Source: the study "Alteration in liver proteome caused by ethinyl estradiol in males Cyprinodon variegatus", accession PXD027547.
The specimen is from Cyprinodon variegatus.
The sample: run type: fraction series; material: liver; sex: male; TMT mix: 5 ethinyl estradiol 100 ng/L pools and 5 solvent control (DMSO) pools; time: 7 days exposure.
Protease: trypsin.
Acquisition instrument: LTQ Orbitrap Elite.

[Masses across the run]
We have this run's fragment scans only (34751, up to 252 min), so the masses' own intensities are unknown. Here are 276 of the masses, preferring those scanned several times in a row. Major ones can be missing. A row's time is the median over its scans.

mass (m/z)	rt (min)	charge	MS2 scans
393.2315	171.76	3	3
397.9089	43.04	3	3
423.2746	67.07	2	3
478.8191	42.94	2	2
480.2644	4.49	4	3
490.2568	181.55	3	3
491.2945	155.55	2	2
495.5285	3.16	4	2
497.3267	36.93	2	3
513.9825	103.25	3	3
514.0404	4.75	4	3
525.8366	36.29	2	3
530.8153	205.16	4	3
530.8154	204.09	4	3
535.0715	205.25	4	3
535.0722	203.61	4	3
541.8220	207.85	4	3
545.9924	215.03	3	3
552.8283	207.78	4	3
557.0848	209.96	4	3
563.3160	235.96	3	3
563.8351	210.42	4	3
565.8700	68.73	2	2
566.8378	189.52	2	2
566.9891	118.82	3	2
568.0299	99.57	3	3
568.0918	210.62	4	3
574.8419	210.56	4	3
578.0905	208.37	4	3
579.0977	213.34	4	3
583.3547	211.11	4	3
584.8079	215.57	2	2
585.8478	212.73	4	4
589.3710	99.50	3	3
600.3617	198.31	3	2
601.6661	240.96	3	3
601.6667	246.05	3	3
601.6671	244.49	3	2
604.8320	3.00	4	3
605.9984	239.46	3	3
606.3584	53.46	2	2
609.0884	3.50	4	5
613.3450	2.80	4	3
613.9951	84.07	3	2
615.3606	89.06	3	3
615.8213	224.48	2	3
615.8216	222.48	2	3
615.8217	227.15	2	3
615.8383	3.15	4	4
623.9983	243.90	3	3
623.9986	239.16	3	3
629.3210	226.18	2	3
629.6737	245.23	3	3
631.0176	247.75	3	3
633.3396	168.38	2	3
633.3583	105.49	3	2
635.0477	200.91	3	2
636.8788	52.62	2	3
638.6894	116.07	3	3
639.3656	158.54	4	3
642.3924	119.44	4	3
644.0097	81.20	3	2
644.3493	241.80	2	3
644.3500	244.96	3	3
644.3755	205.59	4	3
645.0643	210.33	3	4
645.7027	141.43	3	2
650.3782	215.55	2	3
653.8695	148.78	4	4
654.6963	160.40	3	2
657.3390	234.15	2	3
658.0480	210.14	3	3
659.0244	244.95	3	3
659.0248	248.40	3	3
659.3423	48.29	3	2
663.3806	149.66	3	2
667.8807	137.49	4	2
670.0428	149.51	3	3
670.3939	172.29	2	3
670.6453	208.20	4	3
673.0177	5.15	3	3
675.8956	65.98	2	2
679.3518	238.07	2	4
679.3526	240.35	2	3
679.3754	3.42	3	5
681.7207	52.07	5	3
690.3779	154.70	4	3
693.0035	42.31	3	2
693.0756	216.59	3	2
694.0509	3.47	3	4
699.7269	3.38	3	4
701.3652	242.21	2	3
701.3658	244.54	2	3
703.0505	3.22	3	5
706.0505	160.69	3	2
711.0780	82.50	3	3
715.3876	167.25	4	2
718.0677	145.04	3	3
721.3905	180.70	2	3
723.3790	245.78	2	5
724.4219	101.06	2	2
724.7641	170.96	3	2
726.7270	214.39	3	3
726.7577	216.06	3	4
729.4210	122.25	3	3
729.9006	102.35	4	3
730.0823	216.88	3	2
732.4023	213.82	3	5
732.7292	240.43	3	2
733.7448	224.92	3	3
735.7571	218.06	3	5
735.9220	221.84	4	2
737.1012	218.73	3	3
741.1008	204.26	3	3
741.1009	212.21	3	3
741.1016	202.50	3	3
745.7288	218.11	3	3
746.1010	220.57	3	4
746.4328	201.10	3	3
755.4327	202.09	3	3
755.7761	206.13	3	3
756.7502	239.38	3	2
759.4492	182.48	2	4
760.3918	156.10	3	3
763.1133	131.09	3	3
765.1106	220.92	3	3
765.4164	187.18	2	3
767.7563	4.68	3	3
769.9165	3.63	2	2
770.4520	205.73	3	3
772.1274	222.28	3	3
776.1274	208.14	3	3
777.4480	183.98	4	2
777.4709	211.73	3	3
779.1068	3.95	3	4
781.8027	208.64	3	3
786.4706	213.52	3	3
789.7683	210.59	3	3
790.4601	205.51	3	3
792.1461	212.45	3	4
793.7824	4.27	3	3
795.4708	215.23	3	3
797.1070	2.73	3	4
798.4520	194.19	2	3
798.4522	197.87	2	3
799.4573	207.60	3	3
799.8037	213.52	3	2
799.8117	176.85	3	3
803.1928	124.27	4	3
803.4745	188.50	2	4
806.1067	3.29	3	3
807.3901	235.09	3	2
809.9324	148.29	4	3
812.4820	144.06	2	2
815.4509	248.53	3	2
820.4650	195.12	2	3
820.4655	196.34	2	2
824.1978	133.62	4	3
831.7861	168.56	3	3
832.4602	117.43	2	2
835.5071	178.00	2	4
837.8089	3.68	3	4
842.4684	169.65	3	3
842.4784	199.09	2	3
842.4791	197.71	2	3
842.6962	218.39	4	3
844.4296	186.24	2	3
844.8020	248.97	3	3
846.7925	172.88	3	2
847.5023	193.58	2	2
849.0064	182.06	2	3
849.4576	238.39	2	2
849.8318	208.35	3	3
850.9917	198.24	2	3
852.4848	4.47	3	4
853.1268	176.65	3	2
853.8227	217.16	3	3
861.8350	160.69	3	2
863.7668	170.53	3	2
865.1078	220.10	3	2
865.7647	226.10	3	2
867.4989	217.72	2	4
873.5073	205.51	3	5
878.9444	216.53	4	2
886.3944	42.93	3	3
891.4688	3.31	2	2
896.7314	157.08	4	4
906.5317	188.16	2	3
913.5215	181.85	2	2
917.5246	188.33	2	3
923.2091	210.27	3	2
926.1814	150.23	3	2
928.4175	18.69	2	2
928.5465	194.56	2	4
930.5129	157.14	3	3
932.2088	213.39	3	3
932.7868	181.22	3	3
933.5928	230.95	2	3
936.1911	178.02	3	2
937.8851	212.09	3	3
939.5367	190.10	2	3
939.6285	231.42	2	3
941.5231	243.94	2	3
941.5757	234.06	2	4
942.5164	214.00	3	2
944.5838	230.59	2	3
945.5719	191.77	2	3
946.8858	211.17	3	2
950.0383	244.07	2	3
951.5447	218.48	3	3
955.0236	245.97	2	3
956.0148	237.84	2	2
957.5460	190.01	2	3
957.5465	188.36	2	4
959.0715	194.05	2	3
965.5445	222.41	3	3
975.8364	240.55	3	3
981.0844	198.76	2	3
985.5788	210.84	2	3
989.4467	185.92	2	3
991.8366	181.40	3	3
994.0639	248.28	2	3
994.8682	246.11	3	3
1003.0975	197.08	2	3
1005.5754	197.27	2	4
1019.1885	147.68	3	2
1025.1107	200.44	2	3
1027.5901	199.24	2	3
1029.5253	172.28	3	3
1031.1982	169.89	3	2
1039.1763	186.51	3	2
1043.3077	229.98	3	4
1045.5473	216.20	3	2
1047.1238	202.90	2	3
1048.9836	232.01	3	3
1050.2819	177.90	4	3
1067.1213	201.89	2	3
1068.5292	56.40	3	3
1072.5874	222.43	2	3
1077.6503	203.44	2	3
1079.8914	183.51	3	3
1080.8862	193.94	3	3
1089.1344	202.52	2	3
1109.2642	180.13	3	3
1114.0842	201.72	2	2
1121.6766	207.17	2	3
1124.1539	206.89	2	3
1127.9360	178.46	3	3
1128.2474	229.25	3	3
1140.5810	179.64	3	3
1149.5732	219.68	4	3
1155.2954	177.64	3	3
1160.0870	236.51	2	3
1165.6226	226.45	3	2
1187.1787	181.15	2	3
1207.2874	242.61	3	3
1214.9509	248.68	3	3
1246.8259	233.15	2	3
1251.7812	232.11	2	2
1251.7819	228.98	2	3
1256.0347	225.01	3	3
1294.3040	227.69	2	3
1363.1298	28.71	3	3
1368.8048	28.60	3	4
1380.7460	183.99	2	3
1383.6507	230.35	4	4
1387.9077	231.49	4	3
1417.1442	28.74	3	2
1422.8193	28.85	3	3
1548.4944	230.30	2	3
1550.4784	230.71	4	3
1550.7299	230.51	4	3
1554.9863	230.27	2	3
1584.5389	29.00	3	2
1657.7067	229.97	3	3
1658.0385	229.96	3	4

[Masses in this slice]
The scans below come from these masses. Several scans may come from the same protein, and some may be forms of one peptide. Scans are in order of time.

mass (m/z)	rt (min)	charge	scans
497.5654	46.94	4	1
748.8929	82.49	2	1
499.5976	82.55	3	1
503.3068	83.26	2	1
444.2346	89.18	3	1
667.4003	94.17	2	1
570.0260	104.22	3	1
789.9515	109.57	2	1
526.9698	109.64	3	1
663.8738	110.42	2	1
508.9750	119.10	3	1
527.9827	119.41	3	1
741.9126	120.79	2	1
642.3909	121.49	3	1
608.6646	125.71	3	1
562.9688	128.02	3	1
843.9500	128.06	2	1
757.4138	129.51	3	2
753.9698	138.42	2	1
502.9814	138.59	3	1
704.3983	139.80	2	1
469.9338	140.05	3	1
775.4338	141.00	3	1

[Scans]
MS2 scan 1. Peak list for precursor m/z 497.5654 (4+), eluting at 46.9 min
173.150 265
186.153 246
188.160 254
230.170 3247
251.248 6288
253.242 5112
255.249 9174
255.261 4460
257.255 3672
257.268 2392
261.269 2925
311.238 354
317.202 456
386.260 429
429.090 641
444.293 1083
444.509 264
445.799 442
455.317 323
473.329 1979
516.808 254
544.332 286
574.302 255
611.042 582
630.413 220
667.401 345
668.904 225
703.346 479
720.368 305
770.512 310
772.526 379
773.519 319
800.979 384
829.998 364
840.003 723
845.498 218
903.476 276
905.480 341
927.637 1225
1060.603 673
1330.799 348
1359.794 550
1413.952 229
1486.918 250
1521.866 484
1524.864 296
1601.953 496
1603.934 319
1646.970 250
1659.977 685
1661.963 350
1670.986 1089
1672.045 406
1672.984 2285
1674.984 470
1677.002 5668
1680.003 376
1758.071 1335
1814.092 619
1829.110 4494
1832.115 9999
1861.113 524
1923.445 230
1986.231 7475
First choice: [TMT6plex]-SQEEK[TMT6plex]PK[TMT6plex]PK[TMT6plex] (highly likely)
Source protein: Succinyl-CoA:3-ketoacid-coenzyme A transferase (A0A3Q2CU35)
Interpreted peaks:
230.170	whole tag
317.202	b1
455.317	y2-H2O
473.329	y2
574.302	b3
703.346	b4
927.637	y4
1060.603	b5

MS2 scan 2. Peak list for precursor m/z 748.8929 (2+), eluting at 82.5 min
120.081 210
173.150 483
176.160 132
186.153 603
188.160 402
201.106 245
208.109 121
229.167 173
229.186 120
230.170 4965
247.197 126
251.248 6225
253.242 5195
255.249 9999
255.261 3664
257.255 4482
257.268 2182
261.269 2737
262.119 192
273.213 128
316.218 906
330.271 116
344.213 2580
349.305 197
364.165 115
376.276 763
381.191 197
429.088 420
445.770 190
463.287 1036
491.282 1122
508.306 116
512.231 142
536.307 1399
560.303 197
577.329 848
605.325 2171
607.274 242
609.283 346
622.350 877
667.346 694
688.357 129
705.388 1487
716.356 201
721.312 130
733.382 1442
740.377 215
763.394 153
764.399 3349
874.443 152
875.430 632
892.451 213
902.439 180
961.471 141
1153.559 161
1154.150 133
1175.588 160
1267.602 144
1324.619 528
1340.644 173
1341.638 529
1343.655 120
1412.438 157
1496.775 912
First choice: [TMT6plex]-NFNQPMC[Carbamidomethyl]K[TMT6plex] (almost certain)
Source protein: Succinyl-CoA:3-ketoacid-coenzyme A transferase (A0A3Q2CU35)
Interpreted peaks:
120.081	F immonium
230.170	whole tag
316.218	a1
344.213	b1
376.276	y1
463.287	a2
491.282	b2
536.307	y2
577.329	a3
605.325	b3
667.346	y3
705.388	a4
716.356	b4-NH3
733.382	b4
740.377	p-NH3^2
764.399	y4
875.430	y5-NH3
892.451	y5
961.471	b6
1153.559	y7
1496.775	p

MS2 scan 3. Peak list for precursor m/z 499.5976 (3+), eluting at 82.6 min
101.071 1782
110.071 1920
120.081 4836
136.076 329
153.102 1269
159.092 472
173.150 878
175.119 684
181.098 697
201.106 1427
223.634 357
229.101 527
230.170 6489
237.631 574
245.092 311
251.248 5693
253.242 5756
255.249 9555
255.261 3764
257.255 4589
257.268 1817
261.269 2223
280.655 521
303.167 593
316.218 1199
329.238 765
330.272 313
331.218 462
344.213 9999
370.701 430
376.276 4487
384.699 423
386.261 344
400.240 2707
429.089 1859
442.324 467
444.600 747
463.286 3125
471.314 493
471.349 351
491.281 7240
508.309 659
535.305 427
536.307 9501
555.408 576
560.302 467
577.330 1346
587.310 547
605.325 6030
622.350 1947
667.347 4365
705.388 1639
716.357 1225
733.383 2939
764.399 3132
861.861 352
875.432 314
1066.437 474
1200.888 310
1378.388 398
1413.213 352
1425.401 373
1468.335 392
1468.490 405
The same neutral mass as scan 2, at another charge and at about the same time. Recurring here: that scan's b1, b2, b3, b4, y1, y2, y3 and y4.
First choice: [TMT6plex]-NFNQPMC[Carbamidomethyl]K[TMT6plex] (almost certain)
Source protein: Succinyl-CoA:3-ketoacid-coenzyme A transferase (A0A3Q2CU35)
Interpreted peaks:
101.071	Q immonium
120.081	F immonium
201.106	int. PM-CO
229.101	int. PM
230.170	whole tag
316.218	a1
344.213	b1
376.276	y1
463.286	a2
491.281	b2
536.307	y2
577.330	a3
587.310	b3-H2O
605.325	b3
667.347	y3
705.388	a4
716.357	b4-NH3
733.383	b4
764.399	y4
875.432	y5-NH3

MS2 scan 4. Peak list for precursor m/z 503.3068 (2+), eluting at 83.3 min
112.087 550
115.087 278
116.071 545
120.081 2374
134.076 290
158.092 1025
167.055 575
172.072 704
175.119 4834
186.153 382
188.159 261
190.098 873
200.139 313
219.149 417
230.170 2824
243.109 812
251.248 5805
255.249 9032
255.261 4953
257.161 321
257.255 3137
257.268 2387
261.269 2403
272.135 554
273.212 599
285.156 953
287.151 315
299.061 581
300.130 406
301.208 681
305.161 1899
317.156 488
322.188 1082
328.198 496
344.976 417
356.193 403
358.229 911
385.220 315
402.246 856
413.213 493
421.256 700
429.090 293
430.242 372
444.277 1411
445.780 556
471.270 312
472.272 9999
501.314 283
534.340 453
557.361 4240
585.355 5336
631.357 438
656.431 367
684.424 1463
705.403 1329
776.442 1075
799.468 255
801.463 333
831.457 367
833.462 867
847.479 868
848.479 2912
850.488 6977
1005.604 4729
First choice: [TMT6plex]-AGNIVFR (almost certain)
Source protein: Succinyl-CoA:3-ketoacid-coenzyme A transferase (A0A3Q2CU35)
Interpreted peaks:
112.087	R-NH3 immonium
120.081	F immonium
158.092	y1-NH3
175.119	y1
230.170	whole tag
273.212	a1
285.156	int. GNI
301.208	b1
305.161	y2-NH3
322.188	y2
358.229	b2
421.256	y3
444.277	a3
472.272	b3
534.340	y4
557.361	a4
585.355	b4
631.357	y5-NH3
656.431	a5
684.424	b5
705.403	y6
1005.604	p

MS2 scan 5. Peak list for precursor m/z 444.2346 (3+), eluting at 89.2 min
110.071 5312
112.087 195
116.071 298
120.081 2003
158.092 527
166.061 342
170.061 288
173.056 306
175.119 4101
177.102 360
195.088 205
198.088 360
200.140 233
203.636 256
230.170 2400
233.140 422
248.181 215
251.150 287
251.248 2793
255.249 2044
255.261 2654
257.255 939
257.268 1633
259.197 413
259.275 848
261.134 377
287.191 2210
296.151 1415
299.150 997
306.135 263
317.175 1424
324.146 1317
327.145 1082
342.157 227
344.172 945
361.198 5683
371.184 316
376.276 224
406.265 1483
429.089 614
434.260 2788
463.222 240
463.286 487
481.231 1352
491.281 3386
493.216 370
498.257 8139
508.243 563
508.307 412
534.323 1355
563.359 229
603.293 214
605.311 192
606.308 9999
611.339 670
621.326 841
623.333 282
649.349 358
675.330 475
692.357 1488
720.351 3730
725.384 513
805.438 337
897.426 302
First choice: [TMT6plex]-GFGDNIHWR (almost certain)
Source protein: Thioredoxin domain-containing protein 12 (A0A3Q2D0S1)
Interpreted peaks:
110.071	H immonium
112.087	R-NH3 immonium
120.081	F immonium
158.092	y1-NH3
173.056	int. GD
175.119	y1
230.170	whole tag
251.150	int. IH
259.197	a1
287.191	b1
296.151	int. HW-CO
324.146	int. HW
344.172	y2-NH3
361.198	y2
406.265	a2
434.260	b2
463.286	a3
481.231	y3-NH3
491.281	b3
498.257	y3
606.308	b4
611.339	y4
692.357	a5
720.351	b5
725.384	y5
897.426	y7

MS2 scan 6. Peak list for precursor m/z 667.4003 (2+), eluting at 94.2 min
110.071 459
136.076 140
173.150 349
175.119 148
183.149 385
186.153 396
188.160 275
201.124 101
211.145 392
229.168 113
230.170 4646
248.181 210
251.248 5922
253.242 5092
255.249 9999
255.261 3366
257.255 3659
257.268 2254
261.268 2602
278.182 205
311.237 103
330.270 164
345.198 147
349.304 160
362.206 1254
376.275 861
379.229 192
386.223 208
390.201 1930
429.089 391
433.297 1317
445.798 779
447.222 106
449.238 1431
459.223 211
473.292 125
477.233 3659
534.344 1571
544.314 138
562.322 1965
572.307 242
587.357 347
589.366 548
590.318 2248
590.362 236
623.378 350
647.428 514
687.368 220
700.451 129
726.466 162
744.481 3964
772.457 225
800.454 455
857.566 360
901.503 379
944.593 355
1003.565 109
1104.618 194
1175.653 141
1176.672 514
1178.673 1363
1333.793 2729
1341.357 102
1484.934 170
First choice: [TMT6plex]-C[Carbamidomethyl]SLPLTGK[TMT6plex] (almost certain)
Source protein: Succinyl-CoA:3-ketoacid-coenzyme A transferase (A0A3Q2CU35)
Interpreted peaks:
230.170	whole tag
362.206	a1
376.275	y1
390.201	b1
433.297	y2
449.238	a2
459.223	b2-H2O
477.233	b2
534.344	y3
562.322	a3
572.307	b3-H2O
590.318	b3
647.428	y4
687.368	b4
726.466	y5-H2O
744.481	y5
772.457	a5
800.454	b5
857.566	y6
901.503	b6
944.593	y7
1333.793	p

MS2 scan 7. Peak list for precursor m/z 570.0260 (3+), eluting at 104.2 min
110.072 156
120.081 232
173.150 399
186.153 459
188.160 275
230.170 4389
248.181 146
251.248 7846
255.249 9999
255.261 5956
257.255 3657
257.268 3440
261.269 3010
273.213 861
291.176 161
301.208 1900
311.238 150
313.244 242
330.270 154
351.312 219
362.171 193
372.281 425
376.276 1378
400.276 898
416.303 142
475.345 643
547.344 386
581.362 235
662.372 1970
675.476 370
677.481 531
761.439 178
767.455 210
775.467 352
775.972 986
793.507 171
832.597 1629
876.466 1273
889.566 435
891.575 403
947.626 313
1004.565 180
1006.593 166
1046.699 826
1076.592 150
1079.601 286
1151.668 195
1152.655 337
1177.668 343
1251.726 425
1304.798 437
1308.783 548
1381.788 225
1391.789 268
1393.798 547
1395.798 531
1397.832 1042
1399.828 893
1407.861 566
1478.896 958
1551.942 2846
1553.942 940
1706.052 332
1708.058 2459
First choice: [TMT6plex]-AVFDVDK[TMT6plex]VK[TMT6plex] (almost certain)
Source protein: Succinyl-CoA:3-ketoacid-coenzyme A transferase (A0A3Q2CU35)
Interpreted peaks:
120.081	F immonium
230.170	whole tag
273.213	a1
301.208	b1
372.281	a2
376.276	y1
400.276	b2
475.345	y2
547.344	b3
581.362	y6^2
662.372	b4
761.439	b5
832.597	y3
876.466	b6
947.626	y4
1046.699	y5
1308.783	y7
1407.861	y8
1708.058	p

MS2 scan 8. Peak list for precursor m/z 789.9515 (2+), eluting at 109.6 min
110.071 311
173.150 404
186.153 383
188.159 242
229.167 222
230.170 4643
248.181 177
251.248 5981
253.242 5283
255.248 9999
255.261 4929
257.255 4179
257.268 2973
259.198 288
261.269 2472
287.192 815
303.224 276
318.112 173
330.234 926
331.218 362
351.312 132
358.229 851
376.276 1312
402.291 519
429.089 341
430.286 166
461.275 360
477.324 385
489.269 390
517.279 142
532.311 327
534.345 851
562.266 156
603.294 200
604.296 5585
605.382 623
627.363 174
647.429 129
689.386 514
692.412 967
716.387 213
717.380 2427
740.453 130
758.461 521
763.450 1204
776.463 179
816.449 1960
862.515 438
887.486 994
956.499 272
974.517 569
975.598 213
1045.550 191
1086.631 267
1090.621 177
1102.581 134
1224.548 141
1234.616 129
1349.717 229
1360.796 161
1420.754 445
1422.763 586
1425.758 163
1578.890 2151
First choice: [TMT6plex]-GAMDLVASAGTK[TMT6plex] (almost certain)
Source protein: Succinyl-CoA:3-ketoacid-coenzyme A transferase (A0A3Q2CU35)
Interpreted peaks:
230.170	whole tag
259.198	a1
287.192	b1
318.112	int. AMD
330.234	a2
358.229	b2
376.276	y1
461.275	a3
477.324	y2
489.269	b3
534.345	y3
604.296	b4
605.382	y4
689.386	a5
692.412	y5
717.380	b5
763.450	y6
816.449	b6
862.515	y7
887.486	b7
956.499	b8-H2O
974.517	b8
975.598	y8
1045.550	b9
1090.621	y9
1102.581	b10
1578.890	p

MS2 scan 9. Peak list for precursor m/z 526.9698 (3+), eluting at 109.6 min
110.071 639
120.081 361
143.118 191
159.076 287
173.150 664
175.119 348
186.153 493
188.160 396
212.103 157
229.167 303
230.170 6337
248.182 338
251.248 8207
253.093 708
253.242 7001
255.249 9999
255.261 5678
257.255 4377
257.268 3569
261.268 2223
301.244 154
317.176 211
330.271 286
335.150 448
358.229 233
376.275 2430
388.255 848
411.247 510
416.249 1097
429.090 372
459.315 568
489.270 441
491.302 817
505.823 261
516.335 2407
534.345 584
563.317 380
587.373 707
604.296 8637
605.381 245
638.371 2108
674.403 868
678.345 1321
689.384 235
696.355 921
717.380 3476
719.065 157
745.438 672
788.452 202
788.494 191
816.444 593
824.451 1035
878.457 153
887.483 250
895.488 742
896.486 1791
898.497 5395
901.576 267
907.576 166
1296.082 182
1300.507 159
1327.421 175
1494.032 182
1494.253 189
The same neutral mass as scan 8, at another charge and at about the same time. Recurring here: scan 8's b3, b4, b5, b6, b7, y1, y3 and y4.
First choice: [TMT6plex]-GAMDLVASAGTK[TMT6plex] (almost certain)
Source protein: Succinyl-CoA:3-ketoacid-coenzyme A transferase (A0A3Q2CU35)
Interpreted peaks:
230.170	whole tag
358.229	b2
376.275	y1
459.315	y2-H2O
489.270	b3
516.335	y3-H2O
534.345	y3
587.373	y4-H2O
604.296	b4
605.381	y4
674.403	y5-H2O
689.384	a5
717.380	b5
745.438	y6-H2O
788.452	a6
816.444	b6
887.483	b7

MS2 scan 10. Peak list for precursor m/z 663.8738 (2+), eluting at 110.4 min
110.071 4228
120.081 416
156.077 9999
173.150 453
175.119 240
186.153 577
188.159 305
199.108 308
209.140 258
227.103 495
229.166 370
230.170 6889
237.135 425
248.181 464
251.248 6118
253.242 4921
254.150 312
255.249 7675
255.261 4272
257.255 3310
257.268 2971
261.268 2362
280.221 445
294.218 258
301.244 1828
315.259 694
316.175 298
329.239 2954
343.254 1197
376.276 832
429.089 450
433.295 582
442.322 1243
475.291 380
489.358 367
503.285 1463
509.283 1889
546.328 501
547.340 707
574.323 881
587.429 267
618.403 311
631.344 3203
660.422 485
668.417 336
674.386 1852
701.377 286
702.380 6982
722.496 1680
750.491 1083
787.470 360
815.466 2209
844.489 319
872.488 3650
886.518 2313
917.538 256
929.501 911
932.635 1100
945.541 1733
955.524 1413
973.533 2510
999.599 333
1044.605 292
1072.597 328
First choice: [TMT6plex]-LC[Carbamidomethyl]AGALGTVVH (almost certain)
Source protein: Mitochondrial carrier homolog 2 (A0A3Q2E5F9)
Interpreted peaks:
110.071	H immonium
156.077	y1
230.170	whole tag
237.135	y2-H2O
315.259	a1
343.254	b1
475.291	a2
503.285	b2
546.328	a3
574.323	b3
631.344	b4
674.386	a5
702.380	b5
787.470	a6
815.466	b6
844.489	a7
872.488	b7
945.541	a8
955.524	b8-H2O
973.533	b8
1044.605	a9
1072.597	b9

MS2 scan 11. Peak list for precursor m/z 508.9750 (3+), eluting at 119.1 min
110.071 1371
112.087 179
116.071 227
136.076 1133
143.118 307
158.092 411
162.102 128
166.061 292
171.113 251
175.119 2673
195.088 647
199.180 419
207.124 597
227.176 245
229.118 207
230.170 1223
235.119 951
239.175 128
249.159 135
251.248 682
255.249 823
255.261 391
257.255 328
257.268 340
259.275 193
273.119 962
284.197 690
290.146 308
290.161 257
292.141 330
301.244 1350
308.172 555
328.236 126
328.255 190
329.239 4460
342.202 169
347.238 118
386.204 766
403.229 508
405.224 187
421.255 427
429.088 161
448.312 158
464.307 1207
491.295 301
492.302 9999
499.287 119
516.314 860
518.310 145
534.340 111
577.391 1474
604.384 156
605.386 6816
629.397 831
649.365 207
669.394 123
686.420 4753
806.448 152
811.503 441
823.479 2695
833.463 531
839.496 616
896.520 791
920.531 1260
First choice: [TMT6plex]-VYIPHGLILDR (almost certain)
Source protein: Hypoxanthine phosphoribosyltransferase (A0A3Q2G286)
Interpreted peaks:
110.071	H immonium
112.087	R-NH3 immonium
136.076	Y immonium
143.118	int. GL-CO
158.092	y1-NH3
171.113	int. GL
175.119	y1
195.088	int. HG
199.180	int. LI-CO
207.124	int. PH-CO
227.176	int. LI
229.118	int. LD
230.170	whole tag
235.119	int. PH
273.119	y2-NH3
284.197	int. GLI
290.146	y2
292.141	int. PHG
301.244	a1
308.172	int. HGL
329.239	b1
342.202	int. ILD
386.204	y3-NH3
403.229	y3
405.224	int. IPHG
421.255	int. HGLI
464.307	a2
492.302	b2
499.287	y4-NH3
516.314	y4
518.310	int. PHGLI
577.391	a3
605.386	b3
629.397	y5
669.394	y6-NH3
686.420	y6
806.448	y7-NH3
811.503	a5
823.479	y7
839.496	b5
896.520	b6
920.531	y8

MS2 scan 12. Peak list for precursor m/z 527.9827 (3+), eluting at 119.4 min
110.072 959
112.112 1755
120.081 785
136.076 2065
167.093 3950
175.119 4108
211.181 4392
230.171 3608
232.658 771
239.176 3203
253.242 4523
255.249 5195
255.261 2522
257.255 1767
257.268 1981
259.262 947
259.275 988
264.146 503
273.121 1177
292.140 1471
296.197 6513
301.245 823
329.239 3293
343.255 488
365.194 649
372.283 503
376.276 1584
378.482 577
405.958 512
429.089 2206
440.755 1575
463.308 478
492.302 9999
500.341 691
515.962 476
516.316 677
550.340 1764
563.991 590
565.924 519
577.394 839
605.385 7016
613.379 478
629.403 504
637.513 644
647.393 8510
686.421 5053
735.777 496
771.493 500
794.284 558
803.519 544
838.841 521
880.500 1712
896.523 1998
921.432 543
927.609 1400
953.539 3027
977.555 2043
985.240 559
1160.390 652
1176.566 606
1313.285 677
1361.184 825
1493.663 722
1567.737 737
Against scan 11, this peptide measures about 57.02 Da heavier. Shared peaks include scan 11's b1, b2, b3, y1, y4, y5 and y6. Moved by the same mass: scan 11's b5 to 896.523, b6 to 953.539, y7 to 880.500, y8 to 977.555.
First choice: [TMT6plex]-VYIPH[Carbamidomethyl]GLILDR (highly likely)
Source protein: Hypoxanthine phosphoribosyltransferase (A0A3Q2G286)
Interpreted peaks:
110.072	H immonium
136.076	Y immonium
175.119	y1
230.171	whole tag
273.121	y2-NH3
301.245	a1
329.239	b1
365.194	int. H[Carbamidomethyl]GL
440.755	y7^2
492.302	b2
516.316	y4
577.394	a3
605.385	b3
629.403	y5
686.421	y6
880.500	y7
896.523	b5
953.539	b6
977.555	y8

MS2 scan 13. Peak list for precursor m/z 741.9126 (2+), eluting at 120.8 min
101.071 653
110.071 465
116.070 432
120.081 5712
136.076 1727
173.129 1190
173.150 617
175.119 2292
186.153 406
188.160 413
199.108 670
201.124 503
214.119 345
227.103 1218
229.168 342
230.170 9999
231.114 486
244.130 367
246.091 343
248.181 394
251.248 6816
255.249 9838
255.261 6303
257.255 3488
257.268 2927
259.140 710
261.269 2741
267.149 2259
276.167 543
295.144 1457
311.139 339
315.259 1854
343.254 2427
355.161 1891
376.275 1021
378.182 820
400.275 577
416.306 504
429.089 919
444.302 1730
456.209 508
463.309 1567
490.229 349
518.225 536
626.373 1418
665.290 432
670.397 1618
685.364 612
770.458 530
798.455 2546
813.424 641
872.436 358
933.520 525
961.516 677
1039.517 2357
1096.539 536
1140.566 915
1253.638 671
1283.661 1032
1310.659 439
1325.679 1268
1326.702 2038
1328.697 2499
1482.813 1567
First choice: [TMT6plex]-LTPEQYFVTR (almost certain)
Source protein: Peptide-methionine (R)-S-oxide reductase (A0A3Q2DVT7)
Interpreted peaks:
101.071	Q immonium
120.081	F immonium
136.076	Y immonium
175.119	y1
230.170	whole tag
259.140	y2-NH3
276.167	y2
315.259	a1
343.254	b1
355.161	int. PEQ
416.306	a2
444.302	b2
456.209	int. TPEQ
518.225	int. PEQY
665.290	int. PEQYF
670.397	b4
685.364	y5
770.458	a5
798.455	b5
813.424	y6
933.520	a6
961.516	b6
1039.517	y8
1140.566	y9
1482.813	p

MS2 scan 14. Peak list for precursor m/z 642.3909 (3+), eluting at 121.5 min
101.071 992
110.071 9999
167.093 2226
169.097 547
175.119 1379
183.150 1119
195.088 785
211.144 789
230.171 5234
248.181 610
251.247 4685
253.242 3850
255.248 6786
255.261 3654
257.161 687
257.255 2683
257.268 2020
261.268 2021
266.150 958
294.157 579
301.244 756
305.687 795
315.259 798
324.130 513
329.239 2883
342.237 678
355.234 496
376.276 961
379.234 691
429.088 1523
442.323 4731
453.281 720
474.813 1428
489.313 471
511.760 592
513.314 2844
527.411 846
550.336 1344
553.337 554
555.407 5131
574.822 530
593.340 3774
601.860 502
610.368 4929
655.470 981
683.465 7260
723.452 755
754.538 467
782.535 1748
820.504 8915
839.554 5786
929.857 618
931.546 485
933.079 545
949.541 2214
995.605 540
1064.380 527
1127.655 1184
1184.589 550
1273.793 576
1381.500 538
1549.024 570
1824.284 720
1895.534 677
First choice: [TMT6plex]-VLIQVGHEPLPPALGR (almost certain)
Source protein: Mitochondrial carrier homolog 2 (A0A3Q2E5F9)
Interpreted peaks:
101.071	Q immonium
110.071	H immonium
167.093	int. GH-CO
169.097	int. PA
175.119	y1
183.150	int. PL-CO
195.088	int. GH
211.144	int. PL
230.171	whole tag
257.161	y5^2
266.150	int. PPA
294.157	int. VGH
301.244	a1
305.687	y6^2
324.130	int. GHE
329.239	b1
355.234	int. LIQ
379.234	int. LPPA
442.323	b2
513.314	y5
527.411	a3
553.337	b8^2
555.407	b3
593.340	y6-NH3
601.860	b9^2
610.368	y6
655.470	a4
683.465	b4
723.452	y7
754.538	a5
782.535	b5
820.504	y8
839.554	b6
949.541	y9

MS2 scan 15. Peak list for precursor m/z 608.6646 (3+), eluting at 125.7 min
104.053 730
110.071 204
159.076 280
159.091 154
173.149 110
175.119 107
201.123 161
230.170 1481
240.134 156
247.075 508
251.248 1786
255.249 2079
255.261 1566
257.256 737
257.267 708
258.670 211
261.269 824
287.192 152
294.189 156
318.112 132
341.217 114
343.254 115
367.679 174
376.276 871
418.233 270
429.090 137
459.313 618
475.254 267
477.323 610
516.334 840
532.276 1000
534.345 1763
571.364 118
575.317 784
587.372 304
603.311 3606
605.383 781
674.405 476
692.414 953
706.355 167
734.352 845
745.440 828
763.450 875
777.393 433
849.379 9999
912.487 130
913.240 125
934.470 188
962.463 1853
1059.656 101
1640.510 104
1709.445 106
Against scan 8, this peptide measures about 245.08 Da heavier. Recurring here: scan 8's b1, y1, y2, y3, y4, y5 and y6. Moved by the same mass: that scan's b2 to 603.311 (b5 here), b3 to 734.352 (b6 here), b4 to 849.379 (b7 here), b5 to 962.463 (b8 here).
First choice: [TMT6plex]-GMGGAMDLVASAGTK[TMT6plex] (almost certain)
Source protein: Succinyl-CoA:3-ketoacid-coenzyme A transferase (A0A3Q2CU35)
Interpreted peaks:
104.053	M immonium
159.076	int. AS
230.170	whole tag
247.075	int. MD
258.670	y3-H2O^2
287.192	b1
294.189	y4-H2O^2
318.112	int. AMD
376.276	y1
418.233	b2
459.313	y2-H2O
475.254	b3
477.323	y2
516.334	y3-H2O
532.276	b4
534.345	y3
575.317	a5
587.372	y4-H2O
603.311	b5
605.383	y4
674.405	y5-H2O
692.414	y5
706.355	a6
734.352	b6
745.440	y6-H2O
763.450	y6
849.379	b7
912.487	p^2
934.470	a8
962.463	b8

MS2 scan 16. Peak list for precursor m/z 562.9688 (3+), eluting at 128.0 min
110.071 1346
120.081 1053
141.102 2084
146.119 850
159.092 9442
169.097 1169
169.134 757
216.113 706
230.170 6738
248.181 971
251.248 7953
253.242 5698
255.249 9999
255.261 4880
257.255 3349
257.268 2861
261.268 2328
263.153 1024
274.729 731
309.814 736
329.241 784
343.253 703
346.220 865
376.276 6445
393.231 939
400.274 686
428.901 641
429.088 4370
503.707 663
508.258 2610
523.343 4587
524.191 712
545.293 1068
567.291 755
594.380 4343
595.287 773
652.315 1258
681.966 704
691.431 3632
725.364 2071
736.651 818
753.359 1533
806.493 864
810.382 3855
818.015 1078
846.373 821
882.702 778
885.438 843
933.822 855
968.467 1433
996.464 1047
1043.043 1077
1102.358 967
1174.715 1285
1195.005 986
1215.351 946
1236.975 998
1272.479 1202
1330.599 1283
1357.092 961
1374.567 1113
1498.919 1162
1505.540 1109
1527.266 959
First choice: [TMT6plex]-YDSGTGWPAFK[TMT6plex] (almost certain)
Source protein: Peptide-methionine (R)-S-oxide reductase (A0A3Q2DVT7)
Interpreted peaks:
120.081	F immonium
159.092	W immonium
230.170	whole tag
346.220	y4^2
376.276	y1
393.231	b1
508.258	b2
523.343	y2
567.291	a3
594.380	y3
595.287	b3
652.315	b4
691.431	y4
725.364	a5
753.359	b5
810.382	b6
968.467	a7
996.464	b7

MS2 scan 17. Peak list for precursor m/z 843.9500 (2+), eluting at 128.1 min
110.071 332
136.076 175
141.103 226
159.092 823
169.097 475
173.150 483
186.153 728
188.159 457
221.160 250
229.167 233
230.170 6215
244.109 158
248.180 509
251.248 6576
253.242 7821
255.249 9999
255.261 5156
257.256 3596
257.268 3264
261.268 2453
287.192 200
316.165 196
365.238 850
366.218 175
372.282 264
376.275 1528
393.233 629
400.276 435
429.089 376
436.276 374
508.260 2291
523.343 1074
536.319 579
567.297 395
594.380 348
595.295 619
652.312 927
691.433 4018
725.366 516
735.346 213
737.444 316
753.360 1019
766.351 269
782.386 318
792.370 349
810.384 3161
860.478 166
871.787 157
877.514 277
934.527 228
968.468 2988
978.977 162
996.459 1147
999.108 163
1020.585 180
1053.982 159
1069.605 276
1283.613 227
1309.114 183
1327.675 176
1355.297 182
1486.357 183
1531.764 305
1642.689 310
The same neutral mass as scan 16, in a different charge state and at about the same time. Recurring here: scan 16's b4, b5, b6, b7, y1, y2, y3 and y4.
First choice: [TMT6plex]-YDSGTGWPAFK[TMT6plex] (almost certain)
Source protein: Peptide-methionine (R)-S-oxide reductase (A0A3Q2DVT7)
Interpreted peaks:
136.076	Y immonium
159.092	W immonium
230.170	whole tag
316.165	int. PAF
365.238	a1
376.275	y1
393.233	b1
508.260	b2
523.343	y2
567.297	a3
594.380	y3
595.295	b3
652.312	b4
691.433	y4
725.366	a5
735.346	b5-H2O
753.360	b5
782.386	a6
792.370	b6-H2O
810.384	b6
860.478	y5-NH3
877.514	y5
934.527	y6
968.468	a7
996.459	b7

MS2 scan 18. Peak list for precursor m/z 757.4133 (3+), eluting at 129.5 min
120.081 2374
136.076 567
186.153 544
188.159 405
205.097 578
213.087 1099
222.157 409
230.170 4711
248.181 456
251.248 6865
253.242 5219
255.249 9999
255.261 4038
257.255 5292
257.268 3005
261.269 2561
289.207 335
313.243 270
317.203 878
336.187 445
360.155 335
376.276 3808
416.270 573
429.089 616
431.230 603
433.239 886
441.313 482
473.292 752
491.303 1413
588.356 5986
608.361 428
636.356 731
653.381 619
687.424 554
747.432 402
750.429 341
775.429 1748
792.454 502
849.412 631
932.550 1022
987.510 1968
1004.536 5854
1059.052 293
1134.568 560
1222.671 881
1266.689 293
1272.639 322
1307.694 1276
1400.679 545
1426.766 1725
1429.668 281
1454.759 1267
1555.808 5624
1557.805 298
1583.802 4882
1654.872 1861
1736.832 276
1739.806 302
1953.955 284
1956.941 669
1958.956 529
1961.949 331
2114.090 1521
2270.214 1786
First choice: [TMT6plex]-SVGYRPDFVGFEVPDK[TMT6plex] (almost certain)
Source protein: Hypoxanthine phosphoribosyltransferase (A0A3Q2G286)
Interpreted peaks:
120.081	F immonium
136.076	Y immonium
230.170	whole tag
289.207	a1
317.203	b1
360.155	int. PDF
376.276	y1
416.270	b2
473.292	b3
491.303	y2
588.356	y3
608.361	a4
636.356	b4
687.424	y4
775.429	b5-NH3
792.454	b5
987.510	b7-NH3
1004.536	b7
1134.568	b8-NH3
1266.689	y9
1307.694	b10
1426.766	a11
1454.759	b11
1555.808	a12
1583.802	b12
2270.214	p

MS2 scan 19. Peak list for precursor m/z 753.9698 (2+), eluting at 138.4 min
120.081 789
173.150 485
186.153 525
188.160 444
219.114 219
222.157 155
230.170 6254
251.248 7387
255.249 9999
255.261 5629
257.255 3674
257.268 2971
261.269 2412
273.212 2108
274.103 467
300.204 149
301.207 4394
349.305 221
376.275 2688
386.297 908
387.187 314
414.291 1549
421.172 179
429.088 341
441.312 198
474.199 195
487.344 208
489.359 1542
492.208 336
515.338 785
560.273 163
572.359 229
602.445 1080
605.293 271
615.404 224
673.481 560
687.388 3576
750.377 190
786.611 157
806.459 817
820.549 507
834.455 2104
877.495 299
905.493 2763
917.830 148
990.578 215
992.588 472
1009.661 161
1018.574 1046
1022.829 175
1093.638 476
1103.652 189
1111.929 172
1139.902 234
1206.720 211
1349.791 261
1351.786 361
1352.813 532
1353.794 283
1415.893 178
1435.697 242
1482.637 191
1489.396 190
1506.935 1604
First choice: [TMT6plex]-AITGDFALIK[TMT6plex] (almost certain)
Source protein: Succinyl-CoA:3-ketoacid-coenzyme A transferase (A0A3Q2CU35)
Interpreted peaks:
120.081	F immonium
230.170	whole tag
273.212	a1
274.103	int. TGD
301.207	b1
376.275	y1
386.297	a2
387.187	int. ITGD
414.291	b2
421.172	int. TGDF
487.344	a3
489.359	y2
515.338	b3
572.359	b4
602.445	y3
673.481	y4
687.388	b5
806.459	a6
820.549	y5
834.455	b6
877.495	a7
905.493	b7
990.578	a8
992.588	y7
1018.574	b8
1093.638	y8
1206.720	y9
1506.935	p

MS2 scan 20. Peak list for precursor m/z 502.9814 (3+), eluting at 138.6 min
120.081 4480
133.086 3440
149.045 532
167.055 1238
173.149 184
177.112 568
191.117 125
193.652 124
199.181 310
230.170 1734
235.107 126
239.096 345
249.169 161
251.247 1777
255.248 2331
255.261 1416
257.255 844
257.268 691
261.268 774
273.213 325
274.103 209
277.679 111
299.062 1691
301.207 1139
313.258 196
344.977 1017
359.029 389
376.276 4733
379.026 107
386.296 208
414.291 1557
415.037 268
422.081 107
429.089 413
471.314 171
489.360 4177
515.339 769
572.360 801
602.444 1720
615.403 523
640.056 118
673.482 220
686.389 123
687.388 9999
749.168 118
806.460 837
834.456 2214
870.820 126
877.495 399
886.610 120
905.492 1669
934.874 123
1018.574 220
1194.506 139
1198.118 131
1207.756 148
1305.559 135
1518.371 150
The same neutral mass as scan 19, in a different charge state and at about the same time. Shared peaks include that scan's b5, b6, b7, b8, y1, y2, y3 and y4.
First choice: [TMT6plex]-AITGDFALIK[TMT6plex] (almost certain)
Source protein: Succinyl-CoA:3-ketoacid-coenzyme A transferase (A0A3Q2CU35)
Interpreted peaks:
120.081	F immonium
230.170	whole tag
273.213	a1
274.103	int. TGD
301.207	b1
376.276	y1
386.296	a2
414.291	b2
489.360	y2
515.339	b3
572.360	b4
602.444	y3
673.482	y4
687.388	b5
806.460	a6
834.456	b6
877.495	a7
905.492	b7
1018.574	b8

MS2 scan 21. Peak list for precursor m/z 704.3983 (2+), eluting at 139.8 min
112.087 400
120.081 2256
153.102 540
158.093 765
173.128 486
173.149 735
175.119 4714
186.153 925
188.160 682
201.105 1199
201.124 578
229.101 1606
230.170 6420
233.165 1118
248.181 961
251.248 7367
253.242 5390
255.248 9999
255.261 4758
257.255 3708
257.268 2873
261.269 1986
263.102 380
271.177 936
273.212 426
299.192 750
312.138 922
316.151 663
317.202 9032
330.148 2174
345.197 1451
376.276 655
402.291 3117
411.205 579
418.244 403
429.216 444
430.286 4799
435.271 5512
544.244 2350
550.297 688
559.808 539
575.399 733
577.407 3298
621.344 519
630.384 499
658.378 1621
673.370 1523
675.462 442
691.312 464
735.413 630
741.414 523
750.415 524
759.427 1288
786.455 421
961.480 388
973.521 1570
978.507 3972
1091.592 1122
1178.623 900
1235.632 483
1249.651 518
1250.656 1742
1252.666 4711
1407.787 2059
First choice: [TMT6plex]-SIPMTVDFIR (almost certain)
Source protein: Hypoxanthine phosphoribosyltransferase (A0A3Q2G286)
Interpreted peaks:
112.087	R-NH3 immonium
120.081	F immonium
158.093	y1-NH3
175.119	y1
230.170	whole tag
271.177	y2-NH3
312.138	int. PMT-H2O
316.151	int. TVD
317.202	b1
330.148	int. PMT
402.291	a2
418.244	y3-NH3
429.216	int. PMTV
430.286	b2
435.271	y3
544.244	int. PMTVD
550.297	y4
630.384	a4
658.378	b4
691.312	int. PMTVDF
741.414	b5-H2O
750.415	y6
759.427	b5
961.480	y8-NH3
973.521	b7
978.507	y8
1091.592	y9
1407.787	p

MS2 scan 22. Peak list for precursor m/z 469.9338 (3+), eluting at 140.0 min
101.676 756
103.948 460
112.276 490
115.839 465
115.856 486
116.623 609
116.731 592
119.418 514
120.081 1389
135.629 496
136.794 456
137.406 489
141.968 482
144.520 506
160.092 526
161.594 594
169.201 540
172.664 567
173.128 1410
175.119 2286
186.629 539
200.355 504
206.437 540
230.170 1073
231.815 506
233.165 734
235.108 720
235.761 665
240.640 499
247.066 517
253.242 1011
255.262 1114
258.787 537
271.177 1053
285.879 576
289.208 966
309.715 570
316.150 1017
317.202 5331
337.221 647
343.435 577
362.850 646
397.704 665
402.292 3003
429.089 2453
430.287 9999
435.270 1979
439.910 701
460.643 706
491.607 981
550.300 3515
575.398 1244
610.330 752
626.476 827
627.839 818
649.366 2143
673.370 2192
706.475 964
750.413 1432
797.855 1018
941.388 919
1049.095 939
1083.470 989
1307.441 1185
Same neutral mass as scan 21, at another charge and at about the same time. Shared peaks include scan 21's b1, b2, y1, y3, y4 and y6.
First choice: [TMT6plex]-SIPMTVDFIR (almost certain)
Source protein: Hypoxanthine phosphoribosyltransferase (A0A3Q2G286)
Interpreted peaks:
120.081	F immonium
175.119	y1
230.170	whole tag
271.177	y2-NH3
289.208	a1
316.150	int. TVD
317.202	b1
402.292	a2
430.287	b2
435.270	y3
550.300	y4
649.366	y5
750.413	y6

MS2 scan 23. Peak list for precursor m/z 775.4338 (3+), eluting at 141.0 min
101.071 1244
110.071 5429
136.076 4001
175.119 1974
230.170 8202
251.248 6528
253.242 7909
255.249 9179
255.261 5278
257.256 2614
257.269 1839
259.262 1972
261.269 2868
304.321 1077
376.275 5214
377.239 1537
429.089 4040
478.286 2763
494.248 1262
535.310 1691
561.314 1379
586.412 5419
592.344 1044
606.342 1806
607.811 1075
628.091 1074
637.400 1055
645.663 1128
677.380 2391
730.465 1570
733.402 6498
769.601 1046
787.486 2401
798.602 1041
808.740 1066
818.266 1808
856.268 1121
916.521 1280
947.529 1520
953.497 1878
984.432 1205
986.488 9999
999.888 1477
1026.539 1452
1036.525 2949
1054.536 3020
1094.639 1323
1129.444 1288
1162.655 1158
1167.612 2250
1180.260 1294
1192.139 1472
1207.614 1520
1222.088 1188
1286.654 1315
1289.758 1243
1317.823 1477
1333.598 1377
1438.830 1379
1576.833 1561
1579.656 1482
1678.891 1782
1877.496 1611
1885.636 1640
First choice: [TMT6plex]-FTPTGYGTLIQEGGSPIK[TMT6plex] (almost certain)
Source protein: Succinyl-CoA:3-ketoacid-coenzyme A transferase (A0A3Q2CU35)
Interpreted peaks:
101.071	Q immonium
136.076	Y immonium
230.170	whole tag
376.275	y1
377.239	b1
478.286	b2
586.412	y3
730.465	y5
733.402	b5
787.486	y6
916.521	y7
953.497	b7
1026.539	a8
1036.525	b8-H2O
1054.536	b8
1167.612	b9
1576.833	b13-H2O

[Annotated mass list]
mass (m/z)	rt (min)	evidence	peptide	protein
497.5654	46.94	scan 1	[TMT6plex]-SQEEK[TMT6plex]PK[TMT6plex]PK[TMT6plex]	Succinyl-CoA:3-ketoacid-coenzyme A transferase (A0A3Q2CU35)
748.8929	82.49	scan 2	[TMT6plex]-NFNQPMC[Carbamidomethyl]K[TMT6plex]	Succinyl-CoA:3-ketoacid-coenzyme A transferase (A0A3Q2CU35)
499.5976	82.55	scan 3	[TMT6plex]-NFNQPMC[Carbamidomethyl]K[TMT6plex]	Succinyl-CoA:3-ketoacid-coenzyme A transferase (A0A3Q2CU35)
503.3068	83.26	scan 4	[TMT6plex]-AGNIVFR	Succinyl-CoA:3-ketoacid-coenzyme A transferase (A0A3Q2CU35)
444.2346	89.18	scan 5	[TMT6plex]-GFGDNIHWR	Thioredoxin domain-containing protein 12 (A0A3Q2D0S1)
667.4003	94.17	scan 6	[TMT6plex]-C[Carbamidomethyl]SLPLTGK[TMT6plex]	Succinyl-CoA:3-ketoacid-coenzyme A transferase (A0A3Q2CU35)
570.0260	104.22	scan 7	[TMT6plex]-AVFDVDK[TMT6plex]VK[TMT6plex]	Succinyl-CoA:3-ketoacid-coenzyme A transferase (A0A3Q2CU35)
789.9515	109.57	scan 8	[TMT6plex]-GAMDLVASAGTK[TMT6plex]	Succinyl-CoA:3-ketoacid-coenzyme A transferase (A0A3Q2CU35)
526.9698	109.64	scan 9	[TMT6plex]-GAMDLVASAGTK[TMT6plex]	Succinyl-CoA:3-ketoacid-coenzyme A transferase (A0A3Q2CU35)
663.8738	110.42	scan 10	[TMT6plex]-LC[Carbamidomethyl]AGALGTVVH	Mitochondrial carrier homolog 2 (A0A3Q2E5F9)
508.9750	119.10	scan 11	[TMT6plex]-VYIPHGLILDR	Hypoxanthine phosphoribosyltransferase (A0A3Q2G286)
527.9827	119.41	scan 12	[TMT6plex]-VYIPH[Carbamidomethyl]GLILDR	Hypoxanthine phosphoribosyltransferase (A0A3Q2G286)
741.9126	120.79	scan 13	[TMT6plex]-LTPEQYFVTR	Peptide-methionine (R)-S-oxide reductase (A0A3Q2DVT7)
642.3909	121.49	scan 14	[TMT6plex]-VLIQVGHEPLPPALGR	Mitochondrial carrier homolog 2 (A0A3Q2E5F9)
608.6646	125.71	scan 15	[TMT6plex]-GMGGAMDLVASAGTK[TMT6plex]	Succinyl-CoA:3-ketoacid-coenzyme A transferase (A0A3Q2CU35)
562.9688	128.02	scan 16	[TMT6plex]-YDSGTGWPAFK[TMT6plex]	Peptide-methionine (R)-S-oxide reductase (A0A3Q2DVT7)
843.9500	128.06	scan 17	[TMT6plex]-YDSGTGWPAFK[TMT6plex]	Peptide-methionine (R)-S-oxide reductase (A0A3Q2DVT7)
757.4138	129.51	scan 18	[TMT6plex]-SVGYRPDFVGFEVPDK[TMT6plex]	Hypoxanthine phosphoribosyltransferase (A0A3Q2G286)
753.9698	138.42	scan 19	[TMT6plex]-AITGDFALIK[TMT6plex]	Succinyl-CoA:3-ketoacid-coenzyme A transferase (A0A3Q2CU35)
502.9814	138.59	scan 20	[TMT6plex]-AITGDFALIK[TMT6plex]	Succinyl-CoA:3-ketoacid-coenzyme A transferase (A0A3Q2CU35)
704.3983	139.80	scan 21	[TMT6plex]-SIPMTVDFIR	Hypoxanthine phosphoribosyltransferase (A0A3Q2G286)
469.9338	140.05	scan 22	[TMT6plex]-SIPMTVDFIR	Hypoxanthine phosphoribosyltransferase (A0A3Q2G286)
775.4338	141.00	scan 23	[TMT6plex]-FTPTGYGTLIQEGGSPIK[TMT6plex]	Succinyl-CoA:3-ketoacid-coenzyme A transferase (A0A3Q2CU35)

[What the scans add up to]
- Scans 1, 2, 3, 4, 6, 7, 8, 9, 15, 19, 20 and 23: 9 peptides of Succinyl-CoA:3-ketoacid-coenzyme A transferase (A0A3Q2CU35). These scans cover residues 165-182, 211-220, 227-233, 238-245, 296-304, 431-445, 465-472 and 483-491 of its 527 residues.
- Scans 10 and 14: 2 peptides of Mitochondrial carrier homolog 2 (A0A3Q2E5F9). These scans cover residues 26-41 and 78-88 of its 301 residues.
- Scans 11, 12, 18, 21 and 22: 3 peptides of Hypoxanthine phosphoribosyltransferase (A0A3Q2G286). These scans cover residues 35-45, 92-101 and 171-186 of its 218 residues.
- Scans 13, 16 and 17: 2 peptides of Peptide-methionine (R)-S-oxide reductase (A0A3Q2DVT7). These scans cover residues 58-67 and 104-114 of its 191 residues.